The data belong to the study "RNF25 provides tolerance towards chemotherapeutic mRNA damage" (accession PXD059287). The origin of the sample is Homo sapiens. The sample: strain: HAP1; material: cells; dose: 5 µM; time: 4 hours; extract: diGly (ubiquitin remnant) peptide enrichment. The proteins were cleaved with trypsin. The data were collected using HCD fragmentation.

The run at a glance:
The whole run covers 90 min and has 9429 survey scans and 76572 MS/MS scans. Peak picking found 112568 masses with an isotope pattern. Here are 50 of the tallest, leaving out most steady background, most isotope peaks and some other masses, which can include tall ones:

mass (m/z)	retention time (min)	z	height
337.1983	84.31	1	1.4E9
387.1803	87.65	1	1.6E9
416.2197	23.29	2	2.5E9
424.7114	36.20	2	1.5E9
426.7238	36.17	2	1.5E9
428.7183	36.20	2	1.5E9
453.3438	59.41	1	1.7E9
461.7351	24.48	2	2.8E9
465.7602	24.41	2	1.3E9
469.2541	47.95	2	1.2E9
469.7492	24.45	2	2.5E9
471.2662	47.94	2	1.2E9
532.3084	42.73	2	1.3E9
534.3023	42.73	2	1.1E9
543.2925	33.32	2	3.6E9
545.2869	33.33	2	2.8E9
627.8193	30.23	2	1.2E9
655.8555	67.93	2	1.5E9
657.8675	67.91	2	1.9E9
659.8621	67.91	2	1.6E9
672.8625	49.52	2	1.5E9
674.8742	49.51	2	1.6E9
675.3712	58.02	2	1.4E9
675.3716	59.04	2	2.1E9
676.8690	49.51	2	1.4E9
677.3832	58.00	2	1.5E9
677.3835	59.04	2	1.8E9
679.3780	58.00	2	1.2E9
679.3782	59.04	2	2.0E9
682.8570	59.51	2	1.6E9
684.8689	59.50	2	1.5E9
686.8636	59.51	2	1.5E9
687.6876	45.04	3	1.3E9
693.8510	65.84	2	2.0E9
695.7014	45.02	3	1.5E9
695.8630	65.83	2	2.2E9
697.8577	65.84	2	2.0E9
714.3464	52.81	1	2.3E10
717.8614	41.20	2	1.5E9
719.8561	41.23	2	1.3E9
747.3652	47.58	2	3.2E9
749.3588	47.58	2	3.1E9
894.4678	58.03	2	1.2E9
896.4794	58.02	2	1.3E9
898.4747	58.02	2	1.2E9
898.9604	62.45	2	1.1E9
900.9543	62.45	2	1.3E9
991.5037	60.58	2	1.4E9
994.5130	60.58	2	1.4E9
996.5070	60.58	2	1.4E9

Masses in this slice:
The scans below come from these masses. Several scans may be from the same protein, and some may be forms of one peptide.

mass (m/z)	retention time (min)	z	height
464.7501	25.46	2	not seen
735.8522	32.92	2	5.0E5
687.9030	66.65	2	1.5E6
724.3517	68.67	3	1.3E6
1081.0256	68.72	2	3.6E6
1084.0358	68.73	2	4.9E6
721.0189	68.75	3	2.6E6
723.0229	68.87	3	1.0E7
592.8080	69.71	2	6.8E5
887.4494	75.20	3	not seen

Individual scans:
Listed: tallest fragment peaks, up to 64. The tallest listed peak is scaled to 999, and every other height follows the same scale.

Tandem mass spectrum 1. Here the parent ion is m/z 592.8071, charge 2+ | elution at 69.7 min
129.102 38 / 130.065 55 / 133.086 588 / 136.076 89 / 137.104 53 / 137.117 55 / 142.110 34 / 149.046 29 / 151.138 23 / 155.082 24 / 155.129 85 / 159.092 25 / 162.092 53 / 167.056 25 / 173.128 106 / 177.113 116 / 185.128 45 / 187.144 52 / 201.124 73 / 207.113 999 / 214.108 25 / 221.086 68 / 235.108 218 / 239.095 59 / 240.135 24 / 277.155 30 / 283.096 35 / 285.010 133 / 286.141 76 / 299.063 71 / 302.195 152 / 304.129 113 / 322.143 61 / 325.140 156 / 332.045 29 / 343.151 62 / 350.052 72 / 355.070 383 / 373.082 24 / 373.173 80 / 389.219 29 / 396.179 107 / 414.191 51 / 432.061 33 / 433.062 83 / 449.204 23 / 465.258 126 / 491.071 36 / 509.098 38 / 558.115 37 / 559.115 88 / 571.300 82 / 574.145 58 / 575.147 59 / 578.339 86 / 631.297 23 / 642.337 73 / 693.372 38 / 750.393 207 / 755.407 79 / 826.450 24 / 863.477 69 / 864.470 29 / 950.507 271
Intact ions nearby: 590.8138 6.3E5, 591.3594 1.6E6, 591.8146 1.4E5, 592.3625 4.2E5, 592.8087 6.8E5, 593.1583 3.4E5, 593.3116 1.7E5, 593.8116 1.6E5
Call: SFSLGDIYFK(+8)
Estimated confidence: 99%
Source protein: Cation-independent mannose-6-phosphate receptor (IGF2R, P11717)
Fragment matches:
| m/z | ion |
|---|---|
| 207.113 | a2 |
| 950.507 | y8 |
| 235.108 | b2 |
| 750.393 | y6 |
| 302.195 | y2 |
| 465.258 | y3 |
| 304.129 | b3-H2O |
| 173.128 | internal-SL-CO |
| 136.076 | immonium Y |
| 578.339 | y4 |
| 155.129 | y1 |
| 373.173 | internal-SLGD |
| 286.141 | internal-LGD |
| 201.124 | internal-SL |
| 863.477 | y7 |
| 322.143 | b3 |
| 137.117 | y1-H2O |
| 693.372 | y5 |
| 277.155 | internal-IY |
| 449.204 | internal-GDIY |

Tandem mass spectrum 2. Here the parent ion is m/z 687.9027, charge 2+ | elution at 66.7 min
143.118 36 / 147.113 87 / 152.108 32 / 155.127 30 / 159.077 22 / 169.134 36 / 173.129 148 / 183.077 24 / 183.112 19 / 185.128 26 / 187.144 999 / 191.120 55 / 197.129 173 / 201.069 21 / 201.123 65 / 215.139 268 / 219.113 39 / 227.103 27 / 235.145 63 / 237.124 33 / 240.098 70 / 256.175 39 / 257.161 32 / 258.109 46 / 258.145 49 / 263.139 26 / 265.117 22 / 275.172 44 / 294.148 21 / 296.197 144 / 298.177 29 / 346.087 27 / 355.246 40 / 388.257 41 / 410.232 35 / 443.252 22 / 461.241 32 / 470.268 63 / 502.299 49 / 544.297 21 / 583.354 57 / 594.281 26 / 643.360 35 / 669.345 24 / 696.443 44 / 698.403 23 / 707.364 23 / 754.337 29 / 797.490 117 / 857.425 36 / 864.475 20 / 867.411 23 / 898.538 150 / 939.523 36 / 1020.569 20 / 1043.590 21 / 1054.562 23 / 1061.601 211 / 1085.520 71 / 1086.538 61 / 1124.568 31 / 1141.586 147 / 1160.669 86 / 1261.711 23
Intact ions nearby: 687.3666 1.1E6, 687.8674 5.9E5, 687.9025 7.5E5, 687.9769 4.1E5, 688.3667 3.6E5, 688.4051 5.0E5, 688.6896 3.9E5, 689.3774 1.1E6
Call: LTVYTTLIDVTK(+8)
Estimated confidence: 99%
Source protein: Acid ceramidase (ASAH1, Q13510)
Fragment matches:
| m/z | ion |
|---|---|
| 187.144 | a2 |
| 215.139 | b2 |
| 1061.601 | y9 |
| 197.129 | b2-H2O |
| 898.538 | y8 |
| 173.129 | internal-TV-CO |
| 296.197 | b3-H2O |
| 797.490 | y7 |
| 1160.669 | y10 |
| 201.123 | internal-TV |
| 235.145 | internal-VY-CO |
| 470.268 | y4 |
| 583.354 | y5 |
| 696.443 | y6 |
| 355.246 | y3 |
| 256.175 | y2 |
| 237.124 | internal-YT-CO |
| 155.127 | y1 |
| 263.139 | internal-VY |
| 1261.711 | y11 |
| 265.117 | internal-YT |
| 443.252 | internal-TLID |
| 1043.590 | y9-H2O |
| 1020.569 | b9 |
| 183.112 | internal-TV-H2O |

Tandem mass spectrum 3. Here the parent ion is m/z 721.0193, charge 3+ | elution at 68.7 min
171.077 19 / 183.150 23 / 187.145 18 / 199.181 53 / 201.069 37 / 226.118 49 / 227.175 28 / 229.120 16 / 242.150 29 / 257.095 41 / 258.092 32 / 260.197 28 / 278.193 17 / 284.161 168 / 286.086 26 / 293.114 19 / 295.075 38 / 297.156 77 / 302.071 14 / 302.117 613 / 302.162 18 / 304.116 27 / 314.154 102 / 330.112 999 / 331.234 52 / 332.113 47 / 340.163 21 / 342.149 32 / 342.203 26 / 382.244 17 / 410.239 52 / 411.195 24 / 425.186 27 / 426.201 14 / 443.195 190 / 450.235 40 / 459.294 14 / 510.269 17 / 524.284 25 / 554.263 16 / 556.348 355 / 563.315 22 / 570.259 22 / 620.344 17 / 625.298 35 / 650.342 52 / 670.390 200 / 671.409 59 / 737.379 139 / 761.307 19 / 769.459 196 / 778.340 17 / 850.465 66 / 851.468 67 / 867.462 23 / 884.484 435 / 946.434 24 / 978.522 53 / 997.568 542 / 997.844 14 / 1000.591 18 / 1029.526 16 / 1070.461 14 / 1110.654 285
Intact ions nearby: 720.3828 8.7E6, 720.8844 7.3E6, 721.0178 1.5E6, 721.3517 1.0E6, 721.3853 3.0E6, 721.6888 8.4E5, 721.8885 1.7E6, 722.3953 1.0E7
Call: TNGDNYLYEIQLSSITSSR
Estimated confidence: 90%
Source protein: Cation-independent mannose-6-phosphate receptor (IGF2R, P11717)
Fragment matches:
| m/z | ion |
|---|---|
| 737.379 | y7 |
| 851.468 | y8 isotope |
| 850.465 | y8 |
| 978.522 | y9 |
| 650.342 | y6 |
| 450.235 | y4 |
| 563.315 | y5 |
| 761.307 | b7-NH3 |
| 778.340 | b7 |

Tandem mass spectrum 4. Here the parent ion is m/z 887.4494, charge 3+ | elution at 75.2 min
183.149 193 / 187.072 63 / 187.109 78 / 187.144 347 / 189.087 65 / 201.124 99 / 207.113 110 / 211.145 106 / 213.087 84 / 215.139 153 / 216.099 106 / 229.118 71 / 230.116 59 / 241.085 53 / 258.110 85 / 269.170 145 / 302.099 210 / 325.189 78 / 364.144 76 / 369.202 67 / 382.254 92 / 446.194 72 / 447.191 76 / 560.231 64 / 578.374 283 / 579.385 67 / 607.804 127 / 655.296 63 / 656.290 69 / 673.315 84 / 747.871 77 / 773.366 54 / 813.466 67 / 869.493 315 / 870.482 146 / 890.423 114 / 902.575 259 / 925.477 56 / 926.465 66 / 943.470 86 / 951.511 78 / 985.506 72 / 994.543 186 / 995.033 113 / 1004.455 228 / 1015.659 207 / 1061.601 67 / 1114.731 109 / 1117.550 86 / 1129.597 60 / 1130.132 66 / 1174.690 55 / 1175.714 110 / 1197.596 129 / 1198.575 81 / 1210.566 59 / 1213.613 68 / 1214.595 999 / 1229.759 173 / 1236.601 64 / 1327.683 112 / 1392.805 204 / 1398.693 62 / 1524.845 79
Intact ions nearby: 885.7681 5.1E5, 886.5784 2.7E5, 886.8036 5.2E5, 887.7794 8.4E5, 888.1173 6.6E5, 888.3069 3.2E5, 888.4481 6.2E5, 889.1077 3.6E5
Call: TSQENISFETMYDVLSTK(+8)PVLNK(+8)
Estimated confidence: 99%
Source protein: Acid ceramidase (ASAH1, Q13510)
Fragment matches:
| m/z | ion |
|---|---|
| 578.374 | y5 |
| 902.575 | y8 |
| 1015.659 | y9 |
| 1392.805 | y12 |
| 1229.759 | y11 |
| 269.170 | y2 |
| 1114.731 | y10 |
| 382.254 | y3 |
| 673.315 | b6 |
| 446.194 | b4 |
| 985.506 | y17-H2O^2+ |
| 656.290 | b6-NH3 |
| 189.087 | b2 |
| 560.231 | b5 |
| 655.296 | b6-H2O |

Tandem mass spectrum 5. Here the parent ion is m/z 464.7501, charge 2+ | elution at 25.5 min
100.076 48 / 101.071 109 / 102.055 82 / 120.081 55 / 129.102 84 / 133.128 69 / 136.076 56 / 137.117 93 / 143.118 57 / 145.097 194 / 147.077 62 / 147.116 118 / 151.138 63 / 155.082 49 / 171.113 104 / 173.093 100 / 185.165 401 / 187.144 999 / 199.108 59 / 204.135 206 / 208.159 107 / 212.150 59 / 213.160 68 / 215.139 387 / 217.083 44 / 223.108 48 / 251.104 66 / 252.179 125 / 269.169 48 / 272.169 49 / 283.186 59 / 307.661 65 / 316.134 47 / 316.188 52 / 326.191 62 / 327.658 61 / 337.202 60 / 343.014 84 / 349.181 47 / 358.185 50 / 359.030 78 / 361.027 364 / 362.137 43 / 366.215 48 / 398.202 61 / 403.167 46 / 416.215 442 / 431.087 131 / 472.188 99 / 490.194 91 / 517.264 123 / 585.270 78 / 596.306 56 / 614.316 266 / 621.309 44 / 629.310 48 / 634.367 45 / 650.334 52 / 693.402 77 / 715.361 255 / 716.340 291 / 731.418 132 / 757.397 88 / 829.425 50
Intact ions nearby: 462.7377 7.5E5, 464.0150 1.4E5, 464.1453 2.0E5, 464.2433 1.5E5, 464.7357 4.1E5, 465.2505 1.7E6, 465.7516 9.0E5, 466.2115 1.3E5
Call: VISYEEGK(+4)
Estimated confidence: 85%
Source protein: GTP-binding protein Rheb (RHEB, Q15382)
Fragment matches:
| m/z | ion |
|---|---|
| 185.165 | a2 |
| 716.340 | y6 |
| 208.159 | y2 |
| 102.055 | immonium E |
| 133.128 | y1-H2O |
| 213.160 | b2 |
| 151.138 | y1 |
| 337.202 | y3 |
| 136.076 | immonium Y |
| 829.425 | y7 |
| 629.310 | y5 |

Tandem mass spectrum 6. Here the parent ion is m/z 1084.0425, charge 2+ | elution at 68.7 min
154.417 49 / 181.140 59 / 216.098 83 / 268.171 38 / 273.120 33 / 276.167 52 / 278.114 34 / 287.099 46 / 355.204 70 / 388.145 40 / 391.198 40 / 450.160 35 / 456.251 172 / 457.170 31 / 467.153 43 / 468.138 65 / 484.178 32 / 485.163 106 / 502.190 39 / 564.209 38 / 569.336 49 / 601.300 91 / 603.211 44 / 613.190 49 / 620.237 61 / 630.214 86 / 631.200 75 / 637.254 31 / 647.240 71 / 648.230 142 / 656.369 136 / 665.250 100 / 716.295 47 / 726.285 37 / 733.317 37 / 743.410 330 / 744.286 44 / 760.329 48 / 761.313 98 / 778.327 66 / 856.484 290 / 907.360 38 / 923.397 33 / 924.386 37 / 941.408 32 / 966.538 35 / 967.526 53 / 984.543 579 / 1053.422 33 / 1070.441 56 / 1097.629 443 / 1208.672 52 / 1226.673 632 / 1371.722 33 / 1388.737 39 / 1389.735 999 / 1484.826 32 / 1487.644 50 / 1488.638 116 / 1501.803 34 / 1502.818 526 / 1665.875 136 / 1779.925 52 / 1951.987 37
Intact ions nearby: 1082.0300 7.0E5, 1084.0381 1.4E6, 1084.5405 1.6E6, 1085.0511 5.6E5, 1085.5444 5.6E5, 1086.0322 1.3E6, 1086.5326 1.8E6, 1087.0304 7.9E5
Compared with scan 3, this peptide measures about 6.03 Da heavier. Shifted by that mass: scan 3's y5 to 569.336, y6 to 656.369, y7 to 743.410, y8 to 856.484, y9 to 984.543.
Call: TNGDNYLYEIQLSSITSSR(+6)
Estimated confidence: 99%
Source protein: Cation-independent mannose-6-phosphate receptor (IGF2R, P11717)
Fragment matches:
| m/z | ion |
|---|---|
| 1389.735 | y12 |
| 1226.673 | y11 |
| 984.543 | y9 |
| 1502.818 | y13 |
| 1097.629 | y10 |
| 743.410 | y7 |
| 856.484 | y8 |
| 456.251 | y4 |
| 648.230 | b6-NH3 |
| 1665.875 | y14 |
| 656.369 | y6 |
| 485.163 | b5-NH3 |
| 665.250 | b6 |
| 761.313 | b7-NH3 |
| 216.098 | b2 |
| 647.240 | b6-H2O |
| 355.204 | y3 |
| 181.140 | y1 |
| 1070.441 | b9 |
| 967.526 | y9-NH3 |
| 1779.925 | y15 |
| 1208.672 | y11-H2O |
| 569.336 | y5 |
| 760.329 | b7-H2O |
| 287.099 | internal-NGD |
| 391.198 | internal-NYL |
| 388.145 | b4 |
| 502.190 | b5 |
| 268.171 | y2 |
| 1951.987 | y17 |
| 924.386 | b8-NH3 |
| 966.538 | y9-H2O |
| 450.160 | internal-GDNY |
| 278.114 | internal-NY |
| 1053.422 | b9-NH3 |
| 273.120 | b3 |
| 923.397 | b8-H2O |
| 1371.722 | y12-H2O |
| 941.408 | b8 |
| 1484.826 | y13-H2O |
| 484.178 | b5-H2O |
| 637.254 | a6 |

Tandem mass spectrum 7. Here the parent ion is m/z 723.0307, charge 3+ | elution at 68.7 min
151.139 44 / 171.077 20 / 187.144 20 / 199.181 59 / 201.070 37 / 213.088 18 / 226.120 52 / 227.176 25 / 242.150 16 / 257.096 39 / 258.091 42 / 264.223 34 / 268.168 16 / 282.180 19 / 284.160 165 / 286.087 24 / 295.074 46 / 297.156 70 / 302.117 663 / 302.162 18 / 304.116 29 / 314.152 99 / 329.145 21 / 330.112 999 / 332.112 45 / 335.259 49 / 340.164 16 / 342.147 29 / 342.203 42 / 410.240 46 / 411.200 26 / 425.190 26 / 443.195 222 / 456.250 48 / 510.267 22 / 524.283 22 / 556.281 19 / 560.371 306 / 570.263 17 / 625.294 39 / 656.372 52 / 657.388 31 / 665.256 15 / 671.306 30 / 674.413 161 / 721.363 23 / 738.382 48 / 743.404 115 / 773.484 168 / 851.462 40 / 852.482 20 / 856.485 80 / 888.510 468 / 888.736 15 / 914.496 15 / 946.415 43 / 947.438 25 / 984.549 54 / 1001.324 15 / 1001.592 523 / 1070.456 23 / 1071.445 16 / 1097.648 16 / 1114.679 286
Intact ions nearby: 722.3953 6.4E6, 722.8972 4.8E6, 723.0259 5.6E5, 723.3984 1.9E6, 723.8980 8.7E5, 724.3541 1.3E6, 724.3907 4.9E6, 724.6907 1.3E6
Same neutral mass as scan 6, in a different charge state and at about the same time. The peaks in common include that scan's b9, y2, y4, y6, y7, y8, y9 and y10.
Call: TNGDNYLYEIQLSSITSSR(+6)
Estimated confidence: 80%
Source protein: Cation-independent mannose-6-phosphate receptor (IGF2R, P11717), if the peptide is right
Fragment matches:
| m/z | ion |
|---|---|
| 743.404 | y7 |
| 856.485 | y8 |
| 984.549 | y9 |
| 656.372 | y6 |
| 456.250 | y4 |
| 1070.456 | b9 |
| 268.168 | y2 |
| 1097.648 | y10 |
| 665.256 | b6 |

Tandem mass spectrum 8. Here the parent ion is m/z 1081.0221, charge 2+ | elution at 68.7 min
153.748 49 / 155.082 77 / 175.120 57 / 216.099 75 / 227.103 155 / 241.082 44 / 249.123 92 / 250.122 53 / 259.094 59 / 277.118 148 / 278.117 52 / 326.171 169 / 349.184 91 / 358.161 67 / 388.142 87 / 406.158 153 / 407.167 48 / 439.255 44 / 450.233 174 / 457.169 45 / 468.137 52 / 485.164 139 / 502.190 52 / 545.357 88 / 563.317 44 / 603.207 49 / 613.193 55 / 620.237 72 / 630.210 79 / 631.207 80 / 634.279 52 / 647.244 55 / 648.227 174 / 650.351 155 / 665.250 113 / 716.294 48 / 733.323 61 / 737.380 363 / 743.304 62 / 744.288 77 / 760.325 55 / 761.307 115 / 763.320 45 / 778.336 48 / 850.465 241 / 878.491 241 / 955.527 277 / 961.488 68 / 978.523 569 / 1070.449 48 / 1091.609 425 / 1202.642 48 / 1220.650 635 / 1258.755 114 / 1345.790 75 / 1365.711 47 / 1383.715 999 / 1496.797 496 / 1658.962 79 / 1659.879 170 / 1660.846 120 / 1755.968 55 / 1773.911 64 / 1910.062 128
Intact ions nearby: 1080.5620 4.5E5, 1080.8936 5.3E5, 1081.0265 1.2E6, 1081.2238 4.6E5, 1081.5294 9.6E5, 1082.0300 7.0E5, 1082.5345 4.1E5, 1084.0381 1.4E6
Same neutral mass as scan 3, in a different charge state and at about the same time. The peaks in common include that scan's b7, y4, y5, y6, y7, y8 and y9.
Call: TNGDNYLYEIQLSSITSSR
Estimated confidence: 99%
Source protein: Cation-independent mannose-6-phosphate receptor (IGF2R, P11717)
Fragment matches:
| m/z | ion |
|---|---|
| 1383.715 | y12 |
| 1220.650 | y11 |
| 978.523 | y9 |
| 1496.797 | y13 |
| 1091.609 | y10 |
| 737.380 | y7 |
| 850.465 | y8 |
| 450.233 | y4 |
| 648.227 | b6-NH3 |
| 1659.879 | y14 |
| 650.351 | y6 |
| 485.164 | b5-NH3 |
| 761.307 | b7-NH3 |
| 665.250 | b6 |
| 349.184 | y3 |
| 216.099 | b2 |
| 961.488 | y9-NH3 |
| 1773.911 | y15 |
| 175.120 | y1 |
| 760.325 | b7-H2O |
| 647.244 | b6-H2O |
| 502.190 | b5 |
| 1070.449 | b9 |
| 778.336 | b7 |
| 1202.642 | y11-H2O |
| 1365.711 | y12-H2O |
| 563.317 | y5 |

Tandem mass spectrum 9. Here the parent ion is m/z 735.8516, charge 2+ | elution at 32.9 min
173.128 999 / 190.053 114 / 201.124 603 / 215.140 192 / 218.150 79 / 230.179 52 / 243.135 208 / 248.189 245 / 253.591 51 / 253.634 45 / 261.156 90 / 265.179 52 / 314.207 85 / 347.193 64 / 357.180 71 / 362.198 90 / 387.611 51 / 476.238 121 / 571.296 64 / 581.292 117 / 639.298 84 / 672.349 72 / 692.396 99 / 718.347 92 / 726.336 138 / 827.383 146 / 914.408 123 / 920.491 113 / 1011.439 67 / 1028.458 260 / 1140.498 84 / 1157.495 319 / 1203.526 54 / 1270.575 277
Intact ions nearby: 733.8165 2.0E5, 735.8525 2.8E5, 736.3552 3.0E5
Call: TVLENSTSYEEAK
Estimated confidence: 99%
Source protein: Acid ceramidase (ASAH1, Q13510)
Fragment matches:
| m/z | ion |
|---|---|
| 173.128 | a2 |
| 201.124 | b2 |
| 1157.495 | y10 |
| 1270.575 | y11 |
| 1028.458 | y9 |
| 243.135 | internal-LE |
| 215.140 | internal-LE-CO |
| 827.383 | y7 |
| 726.336 | y6 |
| 914.408 | y8 |
| 476.238 | y4 |
| 314.207 | b3 |
| 639.298 | y5 |
| 218.150 | y2 |
| 357.180 | internal-LEN |
| 1011.439 | y9-NH3 |
| 347.193 | y3 |

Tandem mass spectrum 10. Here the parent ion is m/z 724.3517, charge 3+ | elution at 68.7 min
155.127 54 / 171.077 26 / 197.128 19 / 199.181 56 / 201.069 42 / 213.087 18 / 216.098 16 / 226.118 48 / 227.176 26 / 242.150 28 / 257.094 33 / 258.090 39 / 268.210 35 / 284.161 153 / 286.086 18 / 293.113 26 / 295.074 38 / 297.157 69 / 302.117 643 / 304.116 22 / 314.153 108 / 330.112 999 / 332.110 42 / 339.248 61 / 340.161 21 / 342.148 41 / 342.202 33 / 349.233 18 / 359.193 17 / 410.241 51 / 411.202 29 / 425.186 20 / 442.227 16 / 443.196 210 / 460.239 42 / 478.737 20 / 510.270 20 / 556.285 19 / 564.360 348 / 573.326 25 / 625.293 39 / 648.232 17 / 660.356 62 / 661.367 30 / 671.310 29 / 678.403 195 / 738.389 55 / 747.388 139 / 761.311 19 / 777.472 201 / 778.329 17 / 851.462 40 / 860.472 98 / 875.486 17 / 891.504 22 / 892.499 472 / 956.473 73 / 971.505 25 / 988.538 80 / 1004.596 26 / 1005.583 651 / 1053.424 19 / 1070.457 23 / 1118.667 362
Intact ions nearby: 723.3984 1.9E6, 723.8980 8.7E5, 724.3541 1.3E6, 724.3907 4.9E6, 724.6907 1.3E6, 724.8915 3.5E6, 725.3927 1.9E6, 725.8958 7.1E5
Compared with scan 3, this peptide measures about 10.00 Da heavier. Shared peaks include that scan's b7. Shifted by that mass: scan 3's y4 to 460.239, y5 to 573.326, y6 to 660.356, y7 to 747.388, y8 to 860.472.
Call: TNGDNYLYEIQLSSITSSR(+10)
Estimated confidence: 90%
Source protein: Cation-independent mannose-6-phosphate receptor (IGF2R, P11717)
Fragment matches:
| m/z | ion |
|---|---|
| 747.388 | y7 |
| 860.472 | y8 |
| 988.538 | y9 |
| 660.356 | y6 |
| 460.239 | y4 |
| 971.505 | y9-NH3 |
| 573.326 | y5 |
| 1070.457 | b9 |
| 1053.424 | b9-NH3 |
| 761.311 | b7-NH3 |
| 359.193 | y3 |
| 648.232 | b6-NH3 |
| 778.329 | b7 |
| 216.098 | b2 |
| 442.227 | y4-H2O |

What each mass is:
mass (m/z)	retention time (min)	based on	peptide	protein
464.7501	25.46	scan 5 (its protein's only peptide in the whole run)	VISYEEGK(+4)	RHEB (rests on one peptide)
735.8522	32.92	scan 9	TVLENSTSYEEAK	ASAH1
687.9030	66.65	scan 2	LTVYTTLIDVTK(+8)	ASAH1
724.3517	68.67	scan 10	TNGDNYLYEIQLSSITSSR(+10)	IGF2R
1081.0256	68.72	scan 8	TNGDNYLYEIQLSSITSSR	IGF2R
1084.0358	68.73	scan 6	TNGDNYLYEIQLSSITSSR(+6)	IGF2R
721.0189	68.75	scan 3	TNGDNYLYEIQLSSITSSR	IGF2R
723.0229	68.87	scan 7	TNGDNYLYEIQLSSITSSR(+6) (uncertain)	IGF2R, if the peptide is right
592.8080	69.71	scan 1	SFSLGDIYFK(+8)	IGF2R
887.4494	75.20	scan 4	TSQENISFETMYDVLSTK(+8)PVLNK(+8)	ASAH1

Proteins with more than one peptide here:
- Scans 1, 3, 6, 8 and 10: 2 peptides of Cation-independent mannose-6-phosphate receptor (IGF2R, P11717). These scans cover residues 2147-2156 and 2166-2184 of its 2491 residues. Scan 7 may belong here too.
- Scans 2, 4 and 9: 3 peptides of Acid ceramidase (ASAH1, Q13510). These scans cover residues 255-267 and 344-378 of its 395 residues.